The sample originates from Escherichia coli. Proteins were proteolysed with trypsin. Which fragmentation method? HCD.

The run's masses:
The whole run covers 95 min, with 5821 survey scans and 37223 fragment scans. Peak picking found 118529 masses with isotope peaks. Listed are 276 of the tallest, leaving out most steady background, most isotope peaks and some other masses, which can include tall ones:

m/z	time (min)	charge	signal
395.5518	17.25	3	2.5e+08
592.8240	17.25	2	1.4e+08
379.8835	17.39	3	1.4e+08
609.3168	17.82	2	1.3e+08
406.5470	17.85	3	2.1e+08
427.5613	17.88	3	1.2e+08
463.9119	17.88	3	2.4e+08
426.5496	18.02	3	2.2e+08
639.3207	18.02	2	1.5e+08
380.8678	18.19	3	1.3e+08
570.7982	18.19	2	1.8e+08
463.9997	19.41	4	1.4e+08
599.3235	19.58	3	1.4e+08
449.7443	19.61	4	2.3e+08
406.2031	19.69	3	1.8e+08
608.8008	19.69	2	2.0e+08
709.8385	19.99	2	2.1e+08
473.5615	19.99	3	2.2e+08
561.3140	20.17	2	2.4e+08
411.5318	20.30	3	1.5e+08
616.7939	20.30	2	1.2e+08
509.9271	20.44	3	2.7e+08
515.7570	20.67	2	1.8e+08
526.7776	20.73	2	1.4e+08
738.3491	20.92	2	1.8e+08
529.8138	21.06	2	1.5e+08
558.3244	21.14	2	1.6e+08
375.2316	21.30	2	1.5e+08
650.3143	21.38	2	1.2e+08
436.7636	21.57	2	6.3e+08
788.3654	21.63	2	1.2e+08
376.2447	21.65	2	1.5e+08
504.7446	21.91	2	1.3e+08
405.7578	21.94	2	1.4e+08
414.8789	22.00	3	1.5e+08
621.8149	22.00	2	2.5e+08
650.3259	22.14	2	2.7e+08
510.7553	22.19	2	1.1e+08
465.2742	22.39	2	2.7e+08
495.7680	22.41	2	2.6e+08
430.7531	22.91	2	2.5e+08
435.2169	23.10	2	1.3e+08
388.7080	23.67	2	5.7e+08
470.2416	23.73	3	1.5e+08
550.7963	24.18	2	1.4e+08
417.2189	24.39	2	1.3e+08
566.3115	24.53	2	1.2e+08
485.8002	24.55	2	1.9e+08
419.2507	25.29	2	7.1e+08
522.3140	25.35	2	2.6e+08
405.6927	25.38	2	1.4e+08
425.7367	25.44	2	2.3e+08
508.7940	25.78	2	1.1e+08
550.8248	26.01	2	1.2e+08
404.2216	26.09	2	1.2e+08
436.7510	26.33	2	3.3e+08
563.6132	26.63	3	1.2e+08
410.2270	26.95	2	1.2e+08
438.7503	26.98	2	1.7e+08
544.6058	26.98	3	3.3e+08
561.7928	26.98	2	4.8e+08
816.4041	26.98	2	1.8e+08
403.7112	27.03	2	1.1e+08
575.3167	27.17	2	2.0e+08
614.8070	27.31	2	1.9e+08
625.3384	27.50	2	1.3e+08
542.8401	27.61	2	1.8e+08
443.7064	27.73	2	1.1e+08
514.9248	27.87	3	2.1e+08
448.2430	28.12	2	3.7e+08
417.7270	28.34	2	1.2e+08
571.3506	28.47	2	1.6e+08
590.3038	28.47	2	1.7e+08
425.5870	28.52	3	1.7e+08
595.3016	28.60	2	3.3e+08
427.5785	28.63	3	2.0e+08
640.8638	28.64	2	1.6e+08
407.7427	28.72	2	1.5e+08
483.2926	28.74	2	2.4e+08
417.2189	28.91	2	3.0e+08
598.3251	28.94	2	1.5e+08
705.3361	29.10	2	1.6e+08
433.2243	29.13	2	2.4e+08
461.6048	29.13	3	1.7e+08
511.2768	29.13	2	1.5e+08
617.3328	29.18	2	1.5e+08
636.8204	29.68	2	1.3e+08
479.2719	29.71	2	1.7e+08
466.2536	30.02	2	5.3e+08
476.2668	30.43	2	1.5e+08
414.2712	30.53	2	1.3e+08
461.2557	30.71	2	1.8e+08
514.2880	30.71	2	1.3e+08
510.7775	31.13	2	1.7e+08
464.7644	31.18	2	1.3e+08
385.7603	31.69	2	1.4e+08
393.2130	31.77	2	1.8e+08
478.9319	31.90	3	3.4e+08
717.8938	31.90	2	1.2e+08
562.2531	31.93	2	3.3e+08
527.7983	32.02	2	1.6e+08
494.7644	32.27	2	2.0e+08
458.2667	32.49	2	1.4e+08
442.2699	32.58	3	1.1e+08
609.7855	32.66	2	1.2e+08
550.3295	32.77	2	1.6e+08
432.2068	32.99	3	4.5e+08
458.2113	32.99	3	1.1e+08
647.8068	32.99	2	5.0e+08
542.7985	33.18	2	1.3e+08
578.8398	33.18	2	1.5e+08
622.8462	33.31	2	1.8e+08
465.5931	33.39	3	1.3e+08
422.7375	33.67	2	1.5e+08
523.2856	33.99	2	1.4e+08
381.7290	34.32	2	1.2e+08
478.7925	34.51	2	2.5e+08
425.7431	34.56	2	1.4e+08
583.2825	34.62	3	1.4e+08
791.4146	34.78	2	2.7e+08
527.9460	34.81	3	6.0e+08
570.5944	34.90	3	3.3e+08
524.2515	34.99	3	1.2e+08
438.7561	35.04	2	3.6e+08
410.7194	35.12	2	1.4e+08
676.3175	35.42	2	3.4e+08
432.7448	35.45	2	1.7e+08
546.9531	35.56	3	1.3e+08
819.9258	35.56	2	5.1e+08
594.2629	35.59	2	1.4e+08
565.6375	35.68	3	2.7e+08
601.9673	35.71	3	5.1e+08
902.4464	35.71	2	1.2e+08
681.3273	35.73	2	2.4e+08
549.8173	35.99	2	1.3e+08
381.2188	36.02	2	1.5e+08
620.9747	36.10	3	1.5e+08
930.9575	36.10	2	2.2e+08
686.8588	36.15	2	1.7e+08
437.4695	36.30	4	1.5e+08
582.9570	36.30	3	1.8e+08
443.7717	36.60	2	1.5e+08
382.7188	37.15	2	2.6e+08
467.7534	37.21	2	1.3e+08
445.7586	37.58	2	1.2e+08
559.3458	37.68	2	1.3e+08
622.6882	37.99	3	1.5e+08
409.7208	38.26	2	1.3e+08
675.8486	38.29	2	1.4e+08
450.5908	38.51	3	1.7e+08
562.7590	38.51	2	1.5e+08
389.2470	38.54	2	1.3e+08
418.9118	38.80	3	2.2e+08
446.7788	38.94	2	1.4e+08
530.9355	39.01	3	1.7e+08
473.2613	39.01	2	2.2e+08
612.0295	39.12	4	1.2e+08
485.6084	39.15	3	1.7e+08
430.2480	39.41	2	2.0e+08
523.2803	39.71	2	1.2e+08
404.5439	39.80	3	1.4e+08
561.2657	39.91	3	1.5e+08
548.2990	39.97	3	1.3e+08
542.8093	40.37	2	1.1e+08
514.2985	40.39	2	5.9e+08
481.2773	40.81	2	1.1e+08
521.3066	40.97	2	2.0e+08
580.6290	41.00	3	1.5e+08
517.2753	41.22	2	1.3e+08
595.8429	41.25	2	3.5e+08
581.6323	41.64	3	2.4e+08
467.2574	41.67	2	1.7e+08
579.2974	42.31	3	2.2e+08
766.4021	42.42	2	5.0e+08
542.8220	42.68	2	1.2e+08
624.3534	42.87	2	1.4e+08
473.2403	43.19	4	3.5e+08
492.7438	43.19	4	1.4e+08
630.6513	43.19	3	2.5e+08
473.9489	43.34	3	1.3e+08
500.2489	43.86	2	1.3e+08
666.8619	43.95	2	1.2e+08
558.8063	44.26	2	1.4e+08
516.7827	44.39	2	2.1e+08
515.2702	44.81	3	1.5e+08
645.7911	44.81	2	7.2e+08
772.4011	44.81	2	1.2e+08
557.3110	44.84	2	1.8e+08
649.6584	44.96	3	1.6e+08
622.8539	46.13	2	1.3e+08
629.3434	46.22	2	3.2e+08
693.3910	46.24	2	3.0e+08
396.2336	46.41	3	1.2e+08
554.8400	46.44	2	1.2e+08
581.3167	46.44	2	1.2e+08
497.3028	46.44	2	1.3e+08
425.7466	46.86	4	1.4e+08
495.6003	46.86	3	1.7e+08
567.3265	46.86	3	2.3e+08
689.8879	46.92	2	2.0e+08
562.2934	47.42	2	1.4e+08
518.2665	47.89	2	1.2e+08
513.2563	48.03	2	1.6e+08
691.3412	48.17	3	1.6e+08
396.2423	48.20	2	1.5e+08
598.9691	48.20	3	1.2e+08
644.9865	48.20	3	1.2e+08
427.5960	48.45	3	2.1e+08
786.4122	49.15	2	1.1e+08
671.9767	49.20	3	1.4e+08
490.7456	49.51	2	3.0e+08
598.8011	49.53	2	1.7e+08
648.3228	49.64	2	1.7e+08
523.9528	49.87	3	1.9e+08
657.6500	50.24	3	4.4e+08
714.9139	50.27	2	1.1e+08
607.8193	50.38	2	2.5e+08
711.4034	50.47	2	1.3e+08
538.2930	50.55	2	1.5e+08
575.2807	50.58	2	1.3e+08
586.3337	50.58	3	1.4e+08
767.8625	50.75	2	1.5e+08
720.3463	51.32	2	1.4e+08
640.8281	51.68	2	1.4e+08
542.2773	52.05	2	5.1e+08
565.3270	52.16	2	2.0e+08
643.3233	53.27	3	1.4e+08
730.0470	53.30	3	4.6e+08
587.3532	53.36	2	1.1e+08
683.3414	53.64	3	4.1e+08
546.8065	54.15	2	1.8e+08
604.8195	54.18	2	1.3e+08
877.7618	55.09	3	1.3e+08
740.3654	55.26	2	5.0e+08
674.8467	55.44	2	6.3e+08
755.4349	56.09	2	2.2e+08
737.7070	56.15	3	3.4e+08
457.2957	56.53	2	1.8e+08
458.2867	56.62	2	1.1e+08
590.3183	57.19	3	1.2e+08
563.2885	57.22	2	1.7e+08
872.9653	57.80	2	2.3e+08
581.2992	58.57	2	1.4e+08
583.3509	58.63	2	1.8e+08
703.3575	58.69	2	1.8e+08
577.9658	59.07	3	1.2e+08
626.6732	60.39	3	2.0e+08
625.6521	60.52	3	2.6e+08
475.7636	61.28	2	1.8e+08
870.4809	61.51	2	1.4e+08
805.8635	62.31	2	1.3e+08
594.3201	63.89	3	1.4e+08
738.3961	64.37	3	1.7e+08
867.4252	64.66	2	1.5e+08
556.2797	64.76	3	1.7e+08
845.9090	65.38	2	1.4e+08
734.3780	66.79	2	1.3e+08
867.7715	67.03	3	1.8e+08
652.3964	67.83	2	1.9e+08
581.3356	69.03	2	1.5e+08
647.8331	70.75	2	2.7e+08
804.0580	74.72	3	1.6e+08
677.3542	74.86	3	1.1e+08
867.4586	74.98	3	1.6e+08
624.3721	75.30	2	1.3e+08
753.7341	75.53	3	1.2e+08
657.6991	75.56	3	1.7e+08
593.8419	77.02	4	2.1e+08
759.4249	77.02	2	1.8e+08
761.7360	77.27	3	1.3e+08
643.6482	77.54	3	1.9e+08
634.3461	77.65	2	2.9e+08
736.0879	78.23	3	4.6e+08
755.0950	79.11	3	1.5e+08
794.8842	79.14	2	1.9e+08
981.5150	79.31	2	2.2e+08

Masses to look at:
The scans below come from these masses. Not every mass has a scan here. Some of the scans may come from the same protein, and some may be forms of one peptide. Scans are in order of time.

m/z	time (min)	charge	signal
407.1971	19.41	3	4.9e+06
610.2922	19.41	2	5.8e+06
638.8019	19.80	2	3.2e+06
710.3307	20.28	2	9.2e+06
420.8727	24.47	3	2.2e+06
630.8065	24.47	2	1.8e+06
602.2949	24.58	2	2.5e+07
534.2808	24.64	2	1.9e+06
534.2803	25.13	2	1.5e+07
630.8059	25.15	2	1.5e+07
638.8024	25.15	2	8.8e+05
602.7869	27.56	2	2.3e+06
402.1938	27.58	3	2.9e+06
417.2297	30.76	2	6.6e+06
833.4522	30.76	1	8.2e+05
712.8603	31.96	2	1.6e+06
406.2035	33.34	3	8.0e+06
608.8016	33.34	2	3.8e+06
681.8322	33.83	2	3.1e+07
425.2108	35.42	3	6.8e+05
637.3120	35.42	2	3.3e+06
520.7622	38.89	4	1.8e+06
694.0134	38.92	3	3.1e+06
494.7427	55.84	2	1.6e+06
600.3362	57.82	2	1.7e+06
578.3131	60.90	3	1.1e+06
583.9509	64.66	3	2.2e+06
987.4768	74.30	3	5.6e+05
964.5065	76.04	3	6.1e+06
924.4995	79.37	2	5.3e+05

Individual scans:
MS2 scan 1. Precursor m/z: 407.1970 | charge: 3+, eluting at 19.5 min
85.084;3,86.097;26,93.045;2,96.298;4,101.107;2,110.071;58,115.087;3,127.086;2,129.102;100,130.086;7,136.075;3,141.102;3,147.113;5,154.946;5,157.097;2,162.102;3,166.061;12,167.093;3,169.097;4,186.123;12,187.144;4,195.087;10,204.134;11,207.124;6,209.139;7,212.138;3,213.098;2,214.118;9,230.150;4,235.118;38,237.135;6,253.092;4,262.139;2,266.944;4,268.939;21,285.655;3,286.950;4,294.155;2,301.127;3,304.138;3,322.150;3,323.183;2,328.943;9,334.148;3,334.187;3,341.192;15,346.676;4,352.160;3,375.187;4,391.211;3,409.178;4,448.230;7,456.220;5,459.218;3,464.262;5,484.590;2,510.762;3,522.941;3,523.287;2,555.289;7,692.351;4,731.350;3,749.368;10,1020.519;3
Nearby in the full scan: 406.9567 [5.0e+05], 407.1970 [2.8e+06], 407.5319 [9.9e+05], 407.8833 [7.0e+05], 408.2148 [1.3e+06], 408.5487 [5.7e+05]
Fragment matches:
147.113 → y1+ +K
262.139 → y2+ +D
322.150 → b3+ +SPH
129.102 → y1-H2O+
130.086 → y1-NH3+
459.218 → y4-CH4SO+
304.138 → b3-H2O+
157.097 → a2+
294.155 → a3+
86.097 → imm L/I
101.107 → imm K
110.071 → imm H
136.075 → imm Y
Peptide call: SPHYIVM[+15.9949]NDK, probability 0.90
Source protein: Glutamate/gamma-aminobutyrate antiporter (gadC, P58229)

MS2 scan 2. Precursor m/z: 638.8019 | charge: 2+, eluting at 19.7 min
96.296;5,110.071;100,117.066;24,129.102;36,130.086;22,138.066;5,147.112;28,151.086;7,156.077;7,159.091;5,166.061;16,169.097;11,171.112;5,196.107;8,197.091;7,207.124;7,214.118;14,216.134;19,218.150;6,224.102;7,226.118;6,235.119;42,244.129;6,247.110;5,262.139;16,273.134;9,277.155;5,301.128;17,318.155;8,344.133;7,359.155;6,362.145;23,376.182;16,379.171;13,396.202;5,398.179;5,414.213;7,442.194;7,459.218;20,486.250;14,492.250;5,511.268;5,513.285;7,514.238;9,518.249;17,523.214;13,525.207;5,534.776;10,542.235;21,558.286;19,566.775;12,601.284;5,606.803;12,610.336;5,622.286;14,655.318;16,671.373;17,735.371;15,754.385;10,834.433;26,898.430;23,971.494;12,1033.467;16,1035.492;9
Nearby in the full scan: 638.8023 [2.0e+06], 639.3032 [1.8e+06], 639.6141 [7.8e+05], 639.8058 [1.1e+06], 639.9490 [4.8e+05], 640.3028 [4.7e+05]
Against scan 1, this peptide measures about 57.02 Da heavier. The peaks in common include scan 1's y1+ and y2+. Shifted by that mass: that scan's b3+ to 379.171.
Fragment matches:
147.112 → y1+ +K
262.139 → y2+ +D
376.182 → y3+ +N
523.214 → y4+ +M[+15.9949]
622.286 → y5+ +V
735.371 → y6+ +I
898.430 → y7+ +Y
1035.492 → y8+ +H
518.249 → y8++
566.775 → y9++ +P
379.171 → b3+ +[+57.0215]-SPH
542.235 → b4+ +Y
655.318 → b5+ +I
754.385 → b6+ +V
129.102 → y1-H2O+
130.086 → y1-NH3+
244.129 → y2-H2O+
359.155 → y3-NH3+
459.218 → y4-CH4SO+
558.286 → y5-CH4SO+
671.373 → y6-CH4SO+
834.433 → y7-CH4SO+
971.494 → y8-CH4SO+
486.250 → y8-CH4SO++
534.776 → y9-CH4SO++
224.102 → b2-H2O+
117.066 → a1+
214.118 → a2+
514.238 → a4+
606.803 → precursor-CH4SO++
207.124 → PH-CO internal
235.119 → PH internal
247.110 → VM[+15.9949] internal
273.134 → HY-CO internal
277.155 → YI internal
301.128 → HY internal
398.179 → PHY internal
414.213 → HYI internal
511.268 → PHYI internal
610.336 → PHYIV internal
110.071 → imm H
Peptide call: [+57.0215]-SPHYIVM[+15.9949]NDK, probability 0.90
Source protein: Glutamate/gamma-aminobutyrate antiporter (gadC, P58229)

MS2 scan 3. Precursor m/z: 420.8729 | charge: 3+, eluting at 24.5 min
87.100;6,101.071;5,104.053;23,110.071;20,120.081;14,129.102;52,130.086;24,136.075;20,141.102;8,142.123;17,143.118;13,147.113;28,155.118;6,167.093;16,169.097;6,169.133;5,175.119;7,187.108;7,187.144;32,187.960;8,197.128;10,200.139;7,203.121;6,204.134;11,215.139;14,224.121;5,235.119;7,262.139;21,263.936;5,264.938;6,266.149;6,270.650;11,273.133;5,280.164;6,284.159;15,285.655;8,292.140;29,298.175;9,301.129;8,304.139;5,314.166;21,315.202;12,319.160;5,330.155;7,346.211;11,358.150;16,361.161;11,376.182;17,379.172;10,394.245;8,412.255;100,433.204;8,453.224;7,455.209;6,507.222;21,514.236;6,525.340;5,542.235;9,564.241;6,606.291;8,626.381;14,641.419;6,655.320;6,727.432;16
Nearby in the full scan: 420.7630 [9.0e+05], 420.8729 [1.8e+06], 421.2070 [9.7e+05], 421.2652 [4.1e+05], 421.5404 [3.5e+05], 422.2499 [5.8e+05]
Against scan 2, the neutral mass is about 15.99 Da lighter. The peaks in common include that scan's b3+, b4+, b5+, y1+, y2+ and y3+. Moved by the same mass: that scan's y4+ to 507.222, y5+ to 606.291.
Fragment matches:
147.113 → y1+ +K
262.139 → y2+ +D
376.182 → y3+ +N
507.222 → y4+ +M
606.291 → y5+ +V
379.172 → b3+ +[+57.0215]-SPH
542.235 → b4+ +Y
655.320 → b5+ +I
129.102 → y1-H2O+
130.086 → y1-NH3+
433.204 → y7-NH3++
361.161 → b3-H2O+
319.160 → b5-H2O++
514.236 → a4+
104.053 → imm M
110.071 → imm H
136.075 → imm Y
Peptide call: [+57.0215]-SPHYIVMNDK, probability 0.60; or SPH[+57.0215]YIVMNDK, probability 0.15; or anything else, probability 0.25
The fragments leave the site open.
Source protein: Glutamate/gamma-aminobutyrate antiporter (gadC, P58229), if the peptide is right

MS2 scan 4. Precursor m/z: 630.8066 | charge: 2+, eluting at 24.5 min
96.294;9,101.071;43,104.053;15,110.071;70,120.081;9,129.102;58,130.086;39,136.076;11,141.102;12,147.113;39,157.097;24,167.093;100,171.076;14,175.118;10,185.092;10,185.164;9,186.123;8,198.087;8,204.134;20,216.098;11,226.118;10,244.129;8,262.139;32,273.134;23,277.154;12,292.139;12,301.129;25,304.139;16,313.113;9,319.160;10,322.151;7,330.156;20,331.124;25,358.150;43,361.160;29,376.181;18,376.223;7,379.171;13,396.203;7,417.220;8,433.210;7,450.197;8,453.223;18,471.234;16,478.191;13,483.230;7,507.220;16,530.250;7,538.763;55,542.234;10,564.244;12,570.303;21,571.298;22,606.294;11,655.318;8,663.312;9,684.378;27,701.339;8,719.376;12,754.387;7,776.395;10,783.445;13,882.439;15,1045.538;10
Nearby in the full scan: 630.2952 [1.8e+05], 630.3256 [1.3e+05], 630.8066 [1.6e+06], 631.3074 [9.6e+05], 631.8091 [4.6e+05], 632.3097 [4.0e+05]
Against scan 2, this peptide measures about 15.99 Da lighter. The peaks in common include that scan's b3+, b4+, b5+, b6+, y1+, y2+ and y3+. Moved by the same mass: scan 2's y4+ to 507.220, y5+ to 606.294, y6+ to 719.376, y7+ to 882.439.
Fragment matches:
147.113 → y1+ +K
262.139 → y2+ +D
376.181 → y3+ +N
507.220 → y4+ +M
606.294 → y5+ +V
719.376 → y6+ +I
882.439 → y7+ +Y
538.763 → y8++ +H[+57.0215]
185.092 → b2+ +SP
379.171 → b3+ +H[+57.0215]
542.234 → b4+ +Y
655.318 → b5+ +I
754.387 → b6+ +V
129.102 → y1-H2O+
130.086 → y1-NH3+
244.129 → y2-H2O+
433.210 → y7-NH3++
530.250 → y8-NH3++
361.160 → b3-H2O+
319.160 → b5-H2O++
157.097 → a2+
376.223 → YIV internal
471.234 → H[+57.0215]YI internal
570.303 → H[+57.0215]YIV internal
104.053 → imm M
110.071 → imm H
136.076 → imm Y
Peptide call: SPH[+57.0215]YIVMNDK, probability 0.90
Source protein: Glutamate/gamma-aminobutyrate antiporter (gadC, P58229)

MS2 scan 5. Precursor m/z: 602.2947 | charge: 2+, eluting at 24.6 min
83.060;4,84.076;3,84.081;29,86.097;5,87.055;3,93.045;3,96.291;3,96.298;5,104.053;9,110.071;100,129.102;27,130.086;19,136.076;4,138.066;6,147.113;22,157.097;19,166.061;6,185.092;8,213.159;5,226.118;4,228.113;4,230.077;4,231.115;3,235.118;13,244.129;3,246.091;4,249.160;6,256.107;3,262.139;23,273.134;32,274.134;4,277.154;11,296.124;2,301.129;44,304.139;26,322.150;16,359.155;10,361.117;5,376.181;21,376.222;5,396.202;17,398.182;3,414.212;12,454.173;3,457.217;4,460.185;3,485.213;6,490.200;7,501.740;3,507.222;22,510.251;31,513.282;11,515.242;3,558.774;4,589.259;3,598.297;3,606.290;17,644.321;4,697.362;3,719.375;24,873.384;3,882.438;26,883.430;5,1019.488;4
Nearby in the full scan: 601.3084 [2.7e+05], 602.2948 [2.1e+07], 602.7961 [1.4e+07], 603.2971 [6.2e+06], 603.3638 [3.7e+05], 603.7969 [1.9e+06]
Compared with scan 4, this peptide measures about 57.02 Da lighter. Recurring here: scan 4's b2+, y1+, y2+, y3+, y4+, y5+, y6+ and y7+. Moved by the same mass, divided by the ion's charge: that scan's b3+ to 322.150, b4+ to 485.213, b5+ to 598.297, b6+ to 697.362, y8++ to 510.251.
Fragment matches:
147.113 → y1+ +K
262.139 → y2+ +D
376.181 → y3+ +N
507.222 → y4+ +M
606.290 → y5+ +V
719.375 → y6+ +I
882.438 → y7+ +Y
1019.488 → y8+ +H
510.251 → y8++
558.774 → y9++ +P
185.092 → b2+ +SP
322.150 → b3+ +H
485.213 → b4+ +Y
598.297 → b5+ +I
697.362 → b6+ +V
129.102 → y1-H2O+
130.086 → y1-NH3+
244.129 → y2-H2O+
359.155 → y3-NH3+
490.200 → y4-NH3+
589.259 → y5-NH3+
501.740 → y8-NH3++
304.139 → b3-H2O+
157.097 → a2+
457.217 → a4+
213.159 → IV internal
230.077 → ND internal
231.115 → VM internal
235.118 → PH internal
246.091 → MN internal
249.160 → YI-CO internal
273.134 → HY-CO internal
277.154 → YI internal
301.129 → HY internal
361.117 → MND internal
376.222 → YIV internal
398.182 → PHY internal
414.212 → HYI internal
460.185 → VMND internal
513.282 → HYIV internal
84.081 → imm K-NH3
86.097 → imm L/I
87.055 → imm N
104.053 → imm M
110.071 → imm H
136.076 → imm Y
Peptide call: SPHYIVMNDK, probability 0.99
Source protein: Glutamate/gamma-aminobutyrate antiporter (gadC, P58229)

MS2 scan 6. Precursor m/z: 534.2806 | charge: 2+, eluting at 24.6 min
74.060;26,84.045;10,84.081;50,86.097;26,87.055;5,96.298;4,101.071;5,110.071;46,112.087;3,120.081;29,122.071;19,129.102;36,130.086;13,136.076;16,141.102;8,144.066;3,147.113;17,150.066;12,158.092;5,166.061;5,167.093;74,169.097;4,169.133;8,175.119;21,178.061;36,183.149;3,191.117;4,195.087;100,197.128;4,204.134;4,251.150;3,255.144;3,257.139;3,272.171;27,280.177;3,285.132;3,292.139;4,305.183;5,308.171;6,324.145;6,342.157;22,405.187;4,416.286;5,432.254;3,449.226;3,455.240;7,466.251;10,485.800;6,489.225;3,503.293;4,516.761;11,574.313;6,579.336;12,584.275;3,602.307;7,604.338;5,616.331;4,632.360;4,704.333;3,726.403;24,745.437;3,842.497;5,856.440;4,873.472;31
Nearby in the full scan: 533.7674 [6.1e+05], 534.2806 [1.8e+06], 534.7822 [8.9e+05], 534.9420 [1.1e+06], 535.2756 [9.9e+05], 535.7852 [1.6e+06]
Fragment matches:
175.119 → y1+ +R
272.171 → y2+ +P
466.251 → y3+ +H[+57.0215]
579.336 → y4+ +L
726.403 → y5+ +F
873.472 → y6+ +F
195.087 → b2+ +GH
342.157 → b3+ +F
489.225 → b4+ +F
602.307 → b5+ +L
158.092 → y1-NH3+
255.144 → y2-NH3+
449.226 → y3-NH3+
856.440 → y6-NH3+
324.145 → b3-H2O+
167.093 → a2+
574.313 → a5+
257.139 → HF-CO internal
280.177 → LH[+57.0215]-CO internal
285.132 → HF internal
292.139 → H[+57.0215]P internal
308.171 → LH[+57.0215] internal
455.240 → FLH[+57.0215] internal
86.097 → imm L/I
110.071 → imm H
112.087 → imm R-NH3
120.081 → imm F
Peptide call: GHFFLH[+57.0215]PR, probability 0.90
Source protein: Glutamate/gamma-aminobutyrate antiporter (gadC, P58229)

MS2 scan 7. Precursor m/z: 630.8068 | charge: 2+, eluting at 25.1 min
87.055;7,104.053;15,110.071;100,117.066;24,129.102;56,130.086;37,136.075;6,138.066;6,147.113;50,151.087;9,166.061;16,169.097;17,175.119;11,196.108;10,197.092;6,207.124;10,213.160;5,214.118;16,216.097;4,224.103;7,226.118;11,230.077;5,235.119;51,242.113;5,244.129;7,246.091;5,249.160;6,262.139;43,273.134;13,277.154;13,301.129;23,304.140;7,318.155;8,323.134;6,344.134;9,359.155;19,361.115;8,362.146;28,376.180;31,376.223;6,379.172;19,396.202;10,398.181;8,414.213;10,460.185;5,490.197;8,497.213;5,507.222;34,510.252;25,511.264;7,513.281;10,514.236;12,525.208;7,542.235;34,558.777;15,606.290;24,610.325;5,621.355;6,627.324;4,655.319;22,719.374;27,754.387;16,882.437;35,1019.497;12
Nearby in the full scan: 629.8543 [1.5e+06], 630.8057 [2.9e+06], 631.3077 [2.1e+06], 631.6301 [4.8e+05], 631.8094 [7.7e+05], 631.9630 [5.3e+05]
Same precursor as scan 4. A modification may sit on another residue here, which would move the fragments between the two sites. Recurring here: that scan's b6+, y1+, y2+, y3+, y4+, y5+, y6+ and y7+.
Fragment matches:
147.113 → y1+ +K
262.139 → y2+ +D
376.180 → y3+ +N
507.222 → y4+ +M
606.290 → y5+ +V
719.374 → y6+ +I
882.437 → y7+ +Y
1019.497 → y8+ +H
510.252 → y8++
558.777 → y9++ +P
242.113 → b2+ +[+57.0215]-SP
379.172 → b3+ +H
542.235 → b4+ +Y
655.319 → b5+ +I
754.387 → b6+ +V
129.102 → y1-H2O+
130.086 → y1-NH3+
244.129 → y2-H2O+
359.155 → y3-NH3+
490.197 → y4-NH3+
224.103 → b2-H2O+
117.066 → a1+
214.118 → a2+
514.236 → a4+
627.324 → a5+
207.124 → PH-CO internal
213.160 → IV internal
230.077 → ND internal
235.119 → PH internal
246.091 → MN internal
249.160 → YI-CO internal
273.134 → HY-CO internal
277.154 → YI internal
301.129 → HY internal
361.115 → MND internal
376.223 → YIV internal
398.181 → PHY internal
414.213 → HYI internal
460.185 → VMND internal
511.264 → PHYI internal
513.281 → HYIV internal
87.055 → imm N
104.053 → imm M
110.071 → imm H
136.075 → imm Y
Peptide call: [+57.0215]-SPHYIVMNDK, probability 0.90
Source protein: Glutamate/gamma-aminobutyrate antiporter (gadC, P58229)

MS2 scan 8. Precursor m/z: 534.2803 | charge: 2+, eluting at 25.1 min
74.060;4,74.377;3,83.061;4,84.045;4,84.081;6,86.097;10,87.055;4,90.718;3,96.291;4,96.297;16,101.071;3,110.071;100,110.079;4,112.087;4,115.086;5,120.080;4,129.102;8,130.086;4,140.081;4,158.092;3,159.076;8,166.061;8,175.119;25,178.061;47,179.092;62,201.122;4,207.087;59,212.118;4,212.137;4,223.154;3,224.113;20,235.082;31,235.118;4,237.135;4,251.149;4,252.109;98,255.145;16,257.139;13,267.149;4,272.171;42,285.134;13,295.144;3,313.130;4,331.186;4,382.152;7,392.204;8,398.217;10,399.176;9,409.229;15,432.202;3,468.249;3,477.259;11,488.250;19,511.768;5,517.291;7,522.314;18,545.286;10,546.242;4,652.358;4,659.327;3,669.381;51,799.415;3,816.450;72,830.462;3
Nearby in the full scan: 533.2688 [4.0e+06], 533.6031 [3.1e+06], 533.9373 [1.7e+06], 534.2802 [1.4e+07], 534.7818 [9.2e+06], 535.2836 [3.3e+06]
Fragment matches:
175.119 → y1+ +R
272.171 → y2+ +P
409.229 → y3+ +H
522.314 → y4+ +L
669.381 → y5+ +F
816.450 → y6+ +F
477.259 → y7++ +H
252.109 → b2+ +[+57.0215]-GH
399.176 → b3+ +F
546.242 → b4+ +F
659.327 → b5+ +L
158.092 → y1-NH3+
255.145 → y2-NH3+
392.204 → y3-NH3+
652.358 → y5-NH3+
799.415 → y6-NH3+
87.055 → a1+
224.113 → a2+
223.154 → LH-CO internal
235.118 → HP internal
251.149 → LH internal
257.139 → HF-CO internal
267.149 → FF-CO internal
285.134 → HF internal
295.144 → FF internal
398.217 → FLH internal
432.202 → HFF internal
545.286 → HFFL internal
86.097 → imm L/I
110.071 → imm H
112.087 → imm R-NH3
120.080 → imm F
Peptide call: [+57.0215]-GHFFLHPR, probability 0.80; or anything else, probability 0.20
Source protein: Glutamate/gamma-aminobutyrate antiporter (gadC, P58229), if the peptide is right

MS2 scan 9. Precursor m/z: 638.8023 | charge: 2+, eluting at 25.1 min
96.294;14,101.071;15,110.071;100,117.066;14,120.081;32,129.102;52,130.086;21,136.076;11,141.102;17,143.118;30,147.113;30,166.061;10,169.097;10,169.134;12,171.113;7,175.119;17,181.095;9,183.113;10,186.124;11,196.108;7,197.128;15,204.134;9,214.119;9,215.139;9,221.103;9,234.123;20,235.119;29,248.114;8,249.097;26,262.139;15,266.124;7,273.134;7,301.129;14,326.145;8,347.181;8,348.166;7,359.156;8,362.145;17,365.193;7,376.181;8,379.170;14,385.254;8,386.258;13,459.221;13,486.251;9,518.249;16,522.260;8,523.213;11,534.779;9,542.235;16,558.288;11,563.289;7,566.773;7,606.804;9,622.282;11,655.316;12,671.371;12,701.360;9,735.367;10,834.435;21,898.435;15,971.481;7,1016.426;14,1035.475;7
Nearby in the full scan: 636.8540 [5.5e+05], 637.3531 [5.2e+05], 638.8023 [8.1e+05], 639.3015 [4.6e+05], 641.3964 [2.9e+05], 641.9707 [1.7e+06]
Same precursor as scan 2, but 5 min later. The peaks in common include that scan's y3+, y4+, y5+, y6+, y7+, y8+, y8++ and y9++.
Fragment matches:
147.113 → y1+ +K
262.139 → y2+ +D
376.181 → y3+ +N
523.213 → y4+ +M[+15.9949]
622.282 → y5+ +V
735.367 → y6+ +I
898.435 → y7+ +Y
1035.475 → y8+ +H
518.249 → y8++
566.773 → y9++ +P
379.170 → b3+ +[+57.0215]-SPH
542.235 → b4+ +Y
655.316 → b5+ +I
129.102 → y1-H2O+
130.086 → y1-NH3+
359.156 → y3-NH3+
459.221 → y4-CH4SO+
558.288 → y5-CH4SO+
671.371 → y6-CH4SO+
834.435 → y7-CH4SO+
486.251 → y8-CH4SO++
534.779 → y9-CH4SO++
117.066 → a1+
214.119 → a2+
606.804 → precursor-CH4SO++
110.071 → imm H
136.076 → imm Y
Peptide call: [+57.0215]-SPHYIVM[+15.9949]NDK, probability 0.90
Source protein: Glutamate/gamma-aminobutyrate antiporter (gadC, P58229)

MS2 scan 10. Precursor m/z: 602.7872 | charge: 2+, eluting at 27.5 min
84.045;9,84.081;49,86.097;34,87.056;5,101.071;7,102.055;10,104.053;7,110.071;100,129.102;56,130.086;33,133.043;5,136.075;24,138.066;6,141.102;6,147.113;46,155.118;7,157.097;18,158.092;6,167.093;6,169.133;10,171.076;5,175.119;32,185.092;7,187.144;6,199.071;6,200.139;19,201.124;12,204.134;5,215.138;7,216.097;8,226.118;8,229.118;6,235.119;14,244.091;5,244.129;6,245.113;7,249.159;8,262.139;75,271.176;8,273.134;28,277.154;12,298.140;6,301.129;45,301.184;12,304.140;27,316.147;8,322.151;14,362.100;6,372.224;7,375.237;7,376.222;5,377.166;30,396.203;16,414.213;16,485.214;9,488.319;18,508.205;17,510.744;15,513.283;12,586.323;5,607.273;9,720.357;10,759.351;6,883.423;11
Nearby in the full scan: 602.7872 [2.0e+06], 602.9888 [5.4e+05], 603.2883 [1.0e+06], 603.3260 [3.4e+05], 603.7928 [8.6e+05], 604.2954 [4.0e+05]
Compared with scan 5, this peptide measures about 0.98 Da heavier. The peaks in common include that scan's b2+, b3+, b4+, y1+ and y2+. Moved by the same mass: that scan's y3+ to 377.166, y4+ to 508.205, y5+ to 607.273, y6+ to 720.357, y7+ to 883.423.
Fragment matches:
147.113 → y1+ +K
262.139 → y2+ +D
377.166 → y3+ +N[+0.9840]
508.205 → y4+ +M
607.273 → y5+ +V
304.140 → y5++
720.357 → y6+ +I
883.423 → y7+ +Y
510.744 → y8++ +H
185.092 → b2+ +SP
322.151 → b3+ +H
485.214 → b4+ +Y
129.102 → y1-H2O+
130.086 → y1-NH3+
244.129 → y2-H2O+
245.113 → y2-NH3+
157.097 → a2+
235.119 → PH internal
249.159 → YI-CO internal
273.134 → HY-CO internal
277.154 → YI internal
301.129 → HY internal
362.100 → MN[+0.9840]D internal
376.222 → YIV internal
414.213 → HYI internal
513.283 → HYIV internal
84.081 → imm K-NH3
86.097 → imm L/I
104.053 → imm M
110.071 → imm H
136.075 → imm Y
Peptide call: SPHYIVMN[+0.9840]DK, probability 0.99
Source protein: Glutamate/gamma-aminobutyrate antiporter (gadC, P58229)

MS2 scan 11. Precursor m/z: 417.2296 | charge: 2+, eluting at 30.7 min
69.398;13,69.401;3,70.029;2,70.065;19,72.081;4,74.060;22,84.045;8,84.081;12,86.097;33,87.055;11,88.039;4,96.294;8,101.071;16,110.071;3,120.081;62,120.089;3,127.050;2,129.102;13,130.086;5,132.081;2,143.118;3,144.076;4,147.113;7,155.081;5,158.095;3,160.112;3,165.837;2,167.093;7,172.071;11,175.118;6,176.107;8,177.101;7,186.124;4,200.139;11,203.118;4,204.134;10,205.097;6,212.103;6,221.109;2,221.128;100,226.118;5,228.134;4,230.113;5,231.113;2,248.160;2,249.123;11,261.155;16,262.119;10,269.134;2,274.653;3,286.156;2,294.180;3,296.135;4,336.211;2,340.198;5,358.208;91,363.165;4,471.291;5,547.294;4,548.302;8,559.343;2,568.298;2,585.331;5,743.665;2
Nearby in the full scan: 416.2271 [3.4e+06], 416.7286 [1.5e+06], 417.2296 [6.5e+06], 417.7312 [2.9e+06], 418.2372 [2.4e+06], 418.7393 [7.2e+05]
Fragment matches:
147.113 → y1+ +K
204.134 → y2+ +G
261.155 → y3+ +G
358.208 → y4+ +P
471.291 → y5+ +I
585.331 → y6+ +N
249.123 → b2+ +TF
363.165 → b3+ +N
129.102 → y1-H2O+
130.086 → y1-NH3+
186.124 → y2-H2O+
340.198 → y4-H2O+
231.113 → b2-H2O+
74.060 → a1+
221.128 → a2+
155.081 → PG internal
200.139 → NI-CO internal
212.103 → PGG internal
228.134 → NI internal
262.119 → FN internal
70.065 → imm P
84.081 → imm K-NH3
86.097 → imm L/I
87.055 → imm N
120.081 → imm F
Peptide call: TFNIPGGK, probability 0.99
Source protein: Glutamate/gamma-aminobutyrate antiporter (gadC, P58229)

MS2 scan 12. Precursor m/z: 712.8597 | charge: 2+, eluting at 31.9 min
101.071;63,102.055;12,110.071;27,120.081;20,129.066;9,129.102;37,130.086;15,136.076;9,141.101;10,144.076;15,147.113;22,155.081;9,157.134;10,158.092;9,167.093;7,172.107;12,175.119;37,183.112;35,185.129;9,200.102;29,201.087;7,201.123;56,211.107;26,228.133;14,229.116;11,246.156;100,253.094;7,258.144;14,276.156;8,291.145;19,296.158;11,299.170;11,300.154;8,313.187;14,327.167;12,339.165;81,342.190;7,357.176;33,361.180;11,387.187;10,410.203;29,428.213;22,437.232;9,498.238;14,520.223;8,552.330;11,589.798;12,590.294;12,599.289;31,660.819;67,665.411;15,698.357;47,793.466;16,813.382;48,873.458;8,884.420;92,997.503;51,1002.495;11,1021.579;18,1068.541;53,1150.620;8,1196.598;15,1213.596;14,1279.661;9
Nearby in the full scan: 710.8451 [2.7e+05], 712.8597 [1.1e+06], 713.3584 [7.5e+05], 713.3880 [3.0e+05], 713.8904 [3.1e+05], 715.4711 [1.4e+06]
Fragment matches:
175.119 → y1+ +R
246.156 → y2+ +A
361.180 → y3+ +D
498.238 → y4+ +H
599.289 → y5+ +T
698.357 → y6+ +V
813.382 → y7+ +D
884.420 → y8+ +A
997.503 → y9+ +L
1068.541 → y10+ +A
1196.598 → y11+ +Q
229.116 → b2+ +EV
357.176 → b3+ +Q
428.213 → b4+ +A
158.092 → y1-NH3+
589.798 → y11-H2O++
211.107 → b2-H2O+
339.165 → b3-H2O+
410.203 → b4-H2O+
102.055 → a1+
201.123 → a2+
157.134 → AL-CO internal
172.107 → QA-CO internal
185.129 → AL internal
200.102 → QA internal
228.133 → VQ internal
253.094 → HD internal
299.170 → VQA internal
300.154 → LAD internal
313.187 → QAL internal
387.187 → ADVT internal
101.071 → imm Q
110.071 → imm H
590.294 → y11-H2O++ iso1
Peptide call: EVQALADVTHDAR, probability 0.99
Source protein: Flavin prenyltransferase UbiX (ubiX, P0AG04)

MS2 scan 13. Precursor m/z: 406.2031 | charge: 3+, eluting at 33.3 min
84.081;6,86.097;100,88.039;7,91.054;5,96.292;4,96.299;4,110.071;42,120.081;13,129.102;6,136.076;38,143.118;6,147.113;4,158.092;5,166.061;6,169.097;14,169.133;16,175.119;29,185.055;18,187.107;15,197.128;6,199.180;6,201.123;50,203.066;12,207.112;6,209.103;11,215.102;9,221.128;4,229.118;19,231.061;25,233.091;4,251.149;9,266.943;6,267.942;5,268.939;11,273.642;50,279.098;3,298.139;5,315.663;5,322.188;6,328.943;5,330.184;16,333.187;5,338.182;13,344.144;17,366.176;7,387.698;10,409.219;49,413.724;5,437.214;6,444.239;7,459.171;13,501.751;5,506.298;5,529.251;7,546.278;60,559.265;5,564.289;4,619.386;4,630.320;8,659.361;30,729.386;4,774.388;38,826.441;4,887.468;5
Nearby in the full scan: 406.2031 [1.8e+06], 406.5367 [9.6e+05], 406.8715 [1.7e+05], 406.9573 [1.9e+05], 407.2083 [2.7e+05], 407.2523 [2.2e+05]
Fragment matches:
175.119 → y1+ +R
338.182 → y2+ +Y
409.219 → y3+ +A
546.278 → y4+ +H
273.642 → y4++
659.361 → y5+ +I
330.184 → y5++
774.388 → y6+ +D
387.698 → y6++
887.468 → y7+ +L
444.239 → y7++
501.751 → y8++ +D
559.265 → y9++ +D
215.102 → b2+ +VD
158.092 → y1-NH3+
529.251 → y4-NH3+
187.107 → a2+
201.123 → DL-CO internal
203.066 → DD-CO internal
209.103 → HA internal
229.118 → DL internal
231.061 → DD internal
251.149 → IH internal
322.188 → IHA internal
344.144 → DDL internal
366.176 → DIH internal
437.214 → DIHA internal
459.171 → DDLD internal
86.097 → imm L/I
88.039 → imm D
110.071 → imm H
136.076 → imm Y
Peptide call: VDDLDIHAYR, probability 0.99
Source protein: Chain length determinant protein (wzzB, A0A0H3JIB9)

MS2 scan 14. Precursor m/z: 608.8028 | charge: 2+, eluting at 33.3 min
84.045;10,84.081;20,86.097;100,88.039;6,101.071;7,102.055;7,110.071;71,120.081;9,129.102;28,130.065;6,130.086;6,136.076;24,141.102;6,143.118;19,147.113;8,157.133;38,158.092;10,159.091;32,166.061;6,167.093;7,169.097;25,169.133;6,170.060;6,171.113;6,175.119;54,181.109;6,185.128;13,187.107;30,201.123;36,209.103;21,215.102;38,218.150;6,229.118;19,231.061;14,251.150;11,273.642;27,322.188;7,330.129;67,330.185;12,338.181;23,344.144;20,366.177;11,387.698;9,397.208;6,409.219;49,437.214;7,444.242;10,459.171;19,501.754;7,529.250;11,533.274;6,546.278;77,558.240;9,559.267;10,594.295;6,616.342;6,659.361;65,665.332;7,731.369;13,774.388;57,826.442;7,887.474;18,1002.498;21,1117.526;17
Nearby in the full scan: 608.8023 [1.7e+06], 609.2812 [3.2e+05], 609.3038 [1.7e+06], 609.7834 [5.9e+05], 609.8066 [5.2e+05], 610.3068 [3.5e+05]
Same neutral mass as scan 13, at another charge and at about the same time. The peaks in common include scan 13's y5+, y5++, y6+, y6++, y7+, y7++, y8++ and y9++.
Fragment matches:
175.119 → y1+ +R
338.181 → y2+ +Y
409.219 → y3+ +A
546.278 → y4+ +H
659.361 → y5+ +I
330.185 → y5++
774.388 → y6+ +D
387.698 → y6++
887.474 → y7+ +L
444.242 → y7++
1002.498 → y8+ +D
501.754 → y8++
1117.526 → y9+ +D
559.267 → y9++
215.102 → b2+ +VD
330.129 → b3+ +D
558.240 → b5+ +LD
158.092 → y1-NH3+
529.250 → y4-NH3+
187.107 → a2+
181.109 → HA-CO internal
201.123 → DL-CO internal
209.103 → HA internal
229.118 → DL internal
231.061 → DD internal
251.150 → IH internal
322.188 → IHA internal
344.144 → DDL internal
366.177 → DIH internal
437.214 → DIHA internal
459.171 → DDLD internal
86.097 → imm L/I
88.039 → imm D
110.071 → imm H
136.076 → imm Y
Peptide call: VDDLDIHAYR, probability 0.99
Source protein: Chain length determinant protein (wzzB, A0A0H3JIB9)

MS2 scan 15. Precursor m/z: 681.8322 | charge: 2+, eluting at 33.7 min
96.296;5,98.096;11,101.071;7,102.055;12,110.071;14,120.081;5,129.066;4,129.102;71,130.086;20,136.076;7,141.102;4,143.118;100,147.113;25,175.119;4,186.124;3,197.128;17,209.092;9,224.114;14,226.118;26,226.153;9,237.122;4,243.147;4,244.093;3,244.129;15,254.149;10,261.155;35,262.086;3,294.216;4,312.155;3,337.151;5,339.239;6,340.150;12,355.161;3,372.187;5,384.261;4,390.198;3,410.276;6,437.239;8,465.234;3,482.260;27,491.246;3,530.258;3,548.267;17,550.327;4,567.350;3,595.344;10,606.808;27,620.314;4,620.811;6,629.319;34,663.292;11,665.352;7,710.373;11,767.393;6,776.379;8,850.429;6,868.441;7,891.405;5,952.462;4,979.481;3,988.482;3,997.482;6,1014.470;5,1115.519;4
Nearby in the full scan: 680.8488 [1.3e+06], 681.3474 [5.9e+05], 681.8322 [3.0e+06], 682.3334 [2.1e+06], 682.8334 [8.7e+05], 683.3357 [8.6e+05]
Fragment matches: -
Peptide call: not identified

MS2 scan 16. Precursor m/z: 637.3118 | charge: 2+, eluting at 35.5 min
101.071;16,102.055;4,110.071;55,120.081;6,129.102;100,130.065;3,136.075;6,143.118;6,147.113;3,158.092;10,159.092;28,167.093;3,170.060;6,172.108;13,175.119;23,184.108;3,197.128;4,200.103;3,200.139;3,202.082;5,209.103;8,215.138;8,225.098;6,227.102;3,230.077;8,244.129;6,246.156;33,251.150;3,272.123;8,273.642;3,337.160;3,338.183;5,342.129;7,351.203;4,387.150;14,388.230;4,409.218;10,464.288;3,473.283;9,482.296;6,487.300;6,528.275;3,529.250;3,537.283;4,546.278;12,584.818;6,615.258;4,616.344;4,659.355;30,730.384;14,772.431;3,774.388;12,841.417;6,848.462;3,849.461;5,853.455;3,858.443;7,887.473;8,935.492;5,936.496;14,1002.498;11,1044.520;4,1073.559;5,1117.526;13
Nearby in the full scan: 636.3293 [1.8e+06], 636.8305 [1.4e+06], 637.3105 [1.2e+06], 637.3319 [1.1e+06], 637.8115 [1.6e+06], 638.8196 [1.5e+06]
Against scan 14, the neutral mass is about 57.02 Da heavier. Recurring here: scan 14's y2+, y3+, y4+, y5+, y6+, y7+, y8+ and y9+. Shifted by that mass: scan 14's b2+ to 272.123, b3+ to 387.150, b5+ to 615.258.
Fragment matches:
175.119 → y1+ +R
338.183 → y2+ +Y
409.218 → y3+ +A
546.278 → y4+ +H
659.355 → y5+ +I
774.388 → y6+ +D
887.473 → y7+ +L
1002.498 → y8+ +D
1117.526 → y9+ +D
272.123 → b2+ +[+57.0215]-VD
387.150 → b3+ +D
615.258 → b5+ +LD
158.092 → y1-NH3+
529.250 → y4-NH3+
129.102 → a1+
244.129 → a2+
209.103 → HA internal
251.150 → IH internal
110.071 → imm H
136.075 → imm Y
Peptide call: [+57.0215]-VDDLDIHAYR, probability 0.90
Source protein: Chain length determinant protein (wzzB, A0A0H3JIB9)

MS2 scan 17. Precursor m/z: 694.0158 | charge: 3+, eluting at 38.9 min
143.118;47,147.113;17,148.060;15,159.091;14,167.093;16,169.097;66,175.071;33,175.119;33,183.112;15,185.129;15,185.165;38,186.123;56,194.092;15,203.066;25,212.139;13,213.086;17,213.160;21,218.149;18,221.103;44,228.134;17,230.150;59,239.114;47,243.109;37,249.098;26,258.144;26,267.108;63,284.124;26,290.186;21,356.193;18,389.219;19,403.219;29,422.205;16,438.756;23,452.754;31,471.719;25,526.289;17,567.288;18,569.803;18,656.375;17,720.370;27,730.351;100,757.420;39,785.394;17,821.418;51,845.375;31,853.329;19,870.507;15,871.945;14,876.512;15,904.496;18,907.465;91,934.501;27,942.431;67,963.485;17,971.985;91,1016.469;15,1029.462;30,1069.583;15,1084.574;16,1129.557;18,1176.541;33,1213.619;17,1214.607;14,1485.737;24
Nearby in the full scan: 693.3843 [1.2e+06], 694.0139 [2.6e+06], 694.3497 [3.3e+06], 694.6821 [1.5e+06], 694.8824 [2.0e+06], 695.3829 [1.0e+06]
Fragment matches:
175.119 → y1+ +R
567.288 → y4+ +YQT
730.351 → y5+ +Y
845.375 → y6+ +N[+0.9840]
942.431 → y7+ +P
471.719 → y7++
1029.462 → y8+ +S
1176.541 → y9+ +F
1485.737 → y12+ +PLV
821.418 → y13++ +R
871.945 → y14++ +T
907.465 → y15++ +A
971.985 → y16++ +E
267.108 → b2+ +HE
403.219 → b7++
904.496 → b8+ +V
452.754 → b8++
526.289 → b9++ +F
569.803 → b10++ +S
249.098 → b2-H2O+
239.114 → a2+
185.165 → LV-CO internal
213.086 → PN[+0.9840] internal
213.160 → LV internal
Peptide call: HEATRPLVFSPN[+0.9840]YYQTR, probability 0.99
Source protein: Chain length determinant protein (wzzB, A0A0H3JIB9)

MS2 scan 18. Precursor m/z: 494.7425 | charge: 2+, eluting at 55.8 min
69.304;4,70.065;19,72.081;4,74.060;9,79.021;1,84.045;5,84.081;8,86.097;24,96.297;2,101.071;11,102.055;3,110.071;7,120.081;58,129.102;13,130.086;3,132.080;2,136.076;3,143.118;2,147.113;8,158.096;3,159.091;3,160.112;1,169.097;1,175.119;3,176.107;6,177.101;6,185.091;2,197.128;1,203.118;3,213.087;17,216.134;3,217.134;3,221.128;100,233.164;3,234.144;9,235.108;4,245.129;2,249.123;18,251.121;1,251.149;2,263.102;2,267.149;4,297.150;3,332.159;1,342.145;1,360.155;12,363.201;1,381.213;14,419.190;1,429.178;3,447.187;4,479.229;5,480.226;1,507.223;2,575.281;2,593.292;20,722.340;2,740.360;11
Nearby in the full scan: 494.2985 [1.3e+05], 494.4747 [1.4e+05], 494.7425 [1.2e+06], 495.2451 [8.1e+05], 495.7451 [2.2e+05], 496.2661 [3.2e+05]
Fragment matches:
147.113 → y1+ +K
234.144 → y2+ +S
381.213 → y3+ +F
593.292 → y5+ +PD
297.150 → y5++
740.360 → y6+ +F
249.123 → b2+ +TF
129.102 → y1-H2O+
130.086 → y1-NH3+
216.134 → y2-H2O+
363.201 → y3-H2O+
575.281 → y5-H2O+
74.060 → a1+
221.128 → a2+
185.091 → PD-CO internal
213.087 → PD internal
217.134 → FP-CO internal
235.108 → FS internal
245.129 → FP internal
263.102 → DF internal
360.155 → FPD internal
447.187 → PDFS internal
507.223 → FFPD internal
70.065 → imm P
84.081 → imm K-NH3
120.081 → imm F
Peptide call: TFFPDFSK, probability 0.99
Source protein: Glutamate/gamma-aminobutyrate antiporter (gadC, P58229)

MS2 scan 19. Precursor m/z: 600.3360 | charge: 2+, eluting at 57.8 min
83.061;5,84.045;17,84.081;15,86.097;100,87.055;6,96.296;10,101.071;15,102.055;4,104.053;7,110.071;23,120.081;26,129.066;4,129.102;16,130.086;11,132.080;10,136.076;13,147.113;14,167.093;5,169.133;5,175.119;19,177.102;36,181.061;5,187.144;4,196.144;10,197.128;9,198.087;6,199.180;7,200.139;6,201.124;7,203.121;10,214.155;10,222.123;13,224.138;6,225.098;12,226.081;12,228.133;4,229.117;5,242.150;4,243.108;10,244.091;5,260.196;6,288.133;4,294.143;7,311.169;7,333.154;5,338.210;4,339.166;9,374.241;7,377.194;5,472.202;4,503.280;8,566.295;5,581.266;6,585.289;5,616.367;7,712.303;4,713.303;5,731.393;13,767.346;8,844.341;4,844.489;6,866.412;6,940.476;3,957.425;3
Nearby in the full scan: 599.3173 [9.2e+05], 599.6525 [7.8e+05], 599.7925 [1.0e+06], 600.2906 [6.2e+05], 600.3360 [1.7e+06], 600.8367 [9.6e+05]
Fragment matches:
147.113 → y1+ +K
260.196 → y2+ +L
374.241 → y3+ +N
503.280 → y4+ +E
616.367 → y5+ +I
731.393 → y6+ +D
844.489 → y7+ +L
243.108 → b2+ +QN
940.476 → b8+
129.102 → y1-H2O+
130.086 → y1-NH3+
225.098 → b2-H2O+
226.081 → b2-NH3+
339.166 → b3-NH3+
566.295 → b5-H2O+
101.071 → a1+
472.202 → DIEN internal
84.045 → imm E-H2O
84.081 → imm K-NH3
86.097 → imm L/I
87.055 → imm N
102.055 → imm E
Peptide call: QNLLDIENLK, probability 0.99
Source protein: Chain length determinant protein (wzzB, A0A0H3JIB9)

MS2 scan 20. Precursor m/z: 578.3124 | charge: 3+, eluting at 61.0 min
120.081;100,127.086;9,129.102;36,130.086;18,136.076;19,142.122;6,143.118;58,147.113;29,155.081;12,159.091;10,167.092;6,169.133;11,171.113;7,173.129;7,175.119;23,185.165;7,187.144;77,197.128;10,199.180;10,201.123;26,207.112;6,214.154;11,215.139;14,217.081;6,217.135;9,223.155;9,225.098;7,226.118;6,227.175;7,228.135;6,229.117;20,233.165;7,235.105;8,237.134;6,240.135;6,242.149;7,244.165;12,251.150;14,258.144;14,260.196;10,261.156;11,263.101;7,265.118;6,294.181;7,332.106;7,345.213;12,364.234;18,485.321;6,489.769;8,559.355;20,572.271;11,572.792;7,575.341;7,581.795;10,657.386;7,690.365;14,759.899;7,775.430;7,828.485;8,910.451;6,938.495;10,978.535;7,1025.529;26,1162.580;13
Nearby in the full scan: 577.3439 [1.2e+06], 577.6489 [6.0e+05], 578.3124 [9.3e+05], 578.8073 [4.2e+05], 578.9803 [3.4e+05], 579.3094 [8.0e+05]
Fragment matches:
175.119 → y1+ +R
559.355 → y5+
775.430 → y7+ +TD
938.495 → y8+ +Y
1025.529 → y9+ +S
1162.580 → y10+ +H
581.795 → y10++
759.899 → y14++
215.139 → b2+ +TL
572.792 → y10-H2O++
197.128 → b2-H2O+
187.144 → a2+
240.135 → LSG-H2O internal
258.144 → LSG internal
136.076 → imm Y
Peptide call: TLSGIVHSYTDGLLTR, probability 0.90
Source protein: Flavin prenyltransferase UbiX (ubiX, P0AG04)

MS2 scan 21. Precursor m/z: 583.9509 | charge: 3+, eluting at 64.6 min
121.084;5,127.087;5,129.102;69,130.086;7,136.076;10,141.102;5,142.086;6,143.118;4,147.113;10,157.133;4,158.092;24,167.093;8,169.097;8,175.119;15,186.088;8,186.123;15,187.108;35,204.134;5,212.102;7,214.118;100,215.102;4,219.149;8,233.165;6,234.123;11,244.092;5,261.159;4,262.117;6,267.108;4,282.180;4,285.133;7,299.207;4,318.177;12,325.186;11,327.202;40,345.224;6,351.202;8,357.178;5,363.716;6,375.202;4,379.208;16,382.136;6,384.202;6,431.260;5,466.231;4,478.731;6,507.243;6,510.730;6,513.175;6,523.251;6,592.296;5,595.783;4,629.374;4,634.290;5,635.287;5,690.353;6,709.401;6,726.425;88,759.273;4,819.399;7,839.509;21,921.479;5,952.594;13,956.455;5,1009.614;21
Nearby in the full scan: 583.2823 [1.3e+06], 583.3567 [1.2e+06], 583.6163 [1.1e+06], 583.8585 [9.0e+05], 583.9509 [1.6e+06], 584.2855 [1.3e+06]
Fragment matches: -
Peptide call: unknown

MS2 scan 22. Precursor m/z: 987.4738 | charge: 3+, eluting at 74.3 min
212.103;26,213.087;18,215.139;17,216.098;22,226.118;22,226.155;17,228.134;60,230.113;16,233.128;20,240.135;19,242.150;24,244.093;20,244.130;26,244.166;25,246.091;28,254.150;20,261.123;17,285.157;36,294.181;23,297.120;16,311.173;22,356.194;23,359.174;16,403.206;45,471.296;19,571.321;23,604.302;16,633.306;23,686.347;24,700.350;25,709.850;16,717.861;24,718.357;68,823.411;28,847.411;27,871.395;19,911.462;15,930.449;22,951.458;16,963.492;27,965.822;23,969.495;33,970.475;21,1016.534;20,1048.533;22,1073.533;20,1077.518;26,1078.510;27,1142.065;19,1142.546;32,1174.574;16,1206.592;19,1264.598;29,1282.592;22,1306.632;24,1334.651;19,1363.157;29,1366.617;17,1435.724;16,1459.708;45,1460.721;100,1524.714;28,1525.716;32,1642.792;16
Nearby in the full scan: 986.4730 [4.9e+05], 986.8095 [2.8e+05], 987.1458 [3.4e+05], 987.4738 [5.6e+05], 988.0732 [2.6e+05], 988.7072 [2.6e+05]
Fragment matches: -
Peptide call: no reliable match

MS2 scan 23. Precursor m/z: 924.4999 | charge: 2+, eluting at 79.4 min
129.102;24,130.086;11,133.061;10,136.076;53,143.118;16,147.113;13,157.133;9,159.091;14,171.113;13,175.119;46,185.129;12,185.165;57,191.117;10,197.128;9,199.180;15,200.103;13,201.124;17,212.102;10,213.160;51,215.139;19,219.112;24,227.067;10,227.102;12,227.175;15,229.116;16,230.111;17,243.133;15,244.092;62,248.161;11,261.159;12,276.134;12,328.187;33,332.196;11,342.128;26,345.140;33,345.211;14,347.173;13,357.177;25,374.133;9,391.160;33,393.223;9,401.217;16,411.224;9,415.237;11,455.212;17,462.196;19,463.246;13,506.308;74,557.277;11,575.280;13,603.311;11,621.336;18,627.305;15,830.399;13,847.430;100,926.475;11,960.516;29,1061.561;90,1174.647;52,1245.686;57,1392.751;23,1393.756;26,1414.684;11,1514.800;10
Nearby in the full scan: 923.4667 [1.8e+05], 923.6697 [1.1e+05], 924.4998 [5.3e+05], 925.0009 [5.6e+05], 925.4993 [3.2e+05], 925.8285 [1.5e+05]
Fragment matches:
175.119 → y1+ +R
393.223 → y3+ +FA
506.308 → y4+ +L
621.336 → y5+ +D
847.430 → y7+ +PE
960.516 → y8+ +L
1061.561 → y9+ +T
1174.647 → y10+ +I
1245.686 → y11+ +A
1392.751 → y12+ +F
213.160 → b2+ +VL
328.187 → b3+ +D
603.311 → b5+ +QF
830.399 → y7-NH3+
185.165 → a2+
157.133 → AI-CO internal
185.129 → AI internal
191.117 → FA-CO internal
197.128 → IT-H2O internal
201.124 → LD-CO internal
215.139 → IT internal
219.112 → FA internal
227.102 → PE internal
229.116 → LD internal
244.092 → DQ internal
261.159 → LF internal
276.134 → QF internal
332.196 → FAI internal
342.128 → PED internal
347.173 → QFA internal
357.177 → LDQ internal
391.160 → DQF internal
455.212 → LPED internal
462.196 → DQFA internal
1393.756 → y12+ iso1
Peptide call: VLDQFAITLPEDLFAR, probability 0.99
Source protein: Flavin prenyltransferase UbiX (ubiX, P0AG04)

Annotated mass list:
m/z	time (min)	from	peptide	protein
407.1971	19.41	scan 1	SPHYIVM[+15.9949]NDK	gadC
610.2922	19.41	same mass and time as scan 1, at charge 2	SPHYIVM[+15.9949]NDK	gadC
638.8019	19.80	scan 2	[+57.0215]-SPHYIVM[+15.9949]NDK	gadC
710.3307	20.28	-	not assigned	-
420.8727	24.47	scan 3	[+57.0215]-SPHYIVMNDK (uncertain)	gadC, if the peptide is right
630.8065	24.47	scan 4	SPH[+57.0215]YIVMNDK	gadC
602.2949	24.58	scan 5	SPHYIVMNDK	gadC
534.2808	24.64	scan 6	GHFFLH[+57.0215]PR	gadC
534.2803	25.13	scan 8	[+57.0215]-GHFFLHPR (uncertain)	gadC, if the peptide is right
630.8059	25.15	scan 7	[+57.0215]-SPHYIVMNDK	gadC
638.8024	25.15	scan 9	[+57.0215]-SPHYIVM[+15.9949]NDK	gadC
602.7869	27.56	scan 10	SPHYIVMN[+0.9840]DK	gadC
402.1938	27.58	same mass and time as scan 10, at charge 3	SPHYIVMN[+0.9840]DK	gadC
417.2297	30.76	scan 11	TFNIPGGK	gadC
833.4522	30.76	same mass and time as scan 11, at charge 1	TFNIPGGK	gadC
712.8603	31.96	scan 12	EVQALADVTHDAR	ubiX
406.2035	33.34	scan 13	VDDLDIHAYR	wzzB
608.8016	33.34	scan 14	VDDLDIHAYR	wzzB
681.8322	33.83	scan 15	not assigned	-
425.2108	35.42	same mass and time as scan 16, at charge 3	[+57.0215]-VDDLDIHAYR	wzzB
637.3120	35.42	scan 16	[+57.0215]-VDDLDIHAYR	wzzB
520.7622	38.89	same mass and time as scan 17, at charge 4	HEATRPLVFSPN[+0.9840]YYQTR	wzzB
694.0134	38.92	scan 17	HEATRPLVFSPN[+0.9840]YYQTR	wzzB
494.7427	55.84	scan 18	TFFPDFSK	gadC
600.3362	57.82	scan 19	QNLLDIENLK	wzzB
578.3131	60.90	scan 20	TLSGIVHSYTDGLLTR	ubiX
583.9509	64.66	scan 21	not assigned	-
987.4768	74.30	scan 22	not assigned	-
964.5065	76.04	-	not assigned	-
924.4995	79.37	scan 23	VLDQFAITLPEDLFAR	ubiX

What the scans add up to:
- Scans 1, 2, 4, 5, 6, 7, 9, 10, 11 and 18: 4 peptides of Glutamate/gamma-aminobutyrate antiporter (gadC, P58229). These scans cover residues 193-200, 402-409, 490-497 and 500-509 of its 511 residues. Scans 3 and 8 may belong here too.
- Scans 12, 20 and 23: 3 peptides of Flavin prenyltransferase UbiX (ubiX, P0AG04). These scans cover residues 54-66, 91-106 and 170-185 of its 189 residues.
- Scans 13, 14, 16, 17 and 19: 3 peptides of Chain length determinant protein (wzzB, A0A0H3JIB9). These scans cover residues 254-290 of its 337 residues.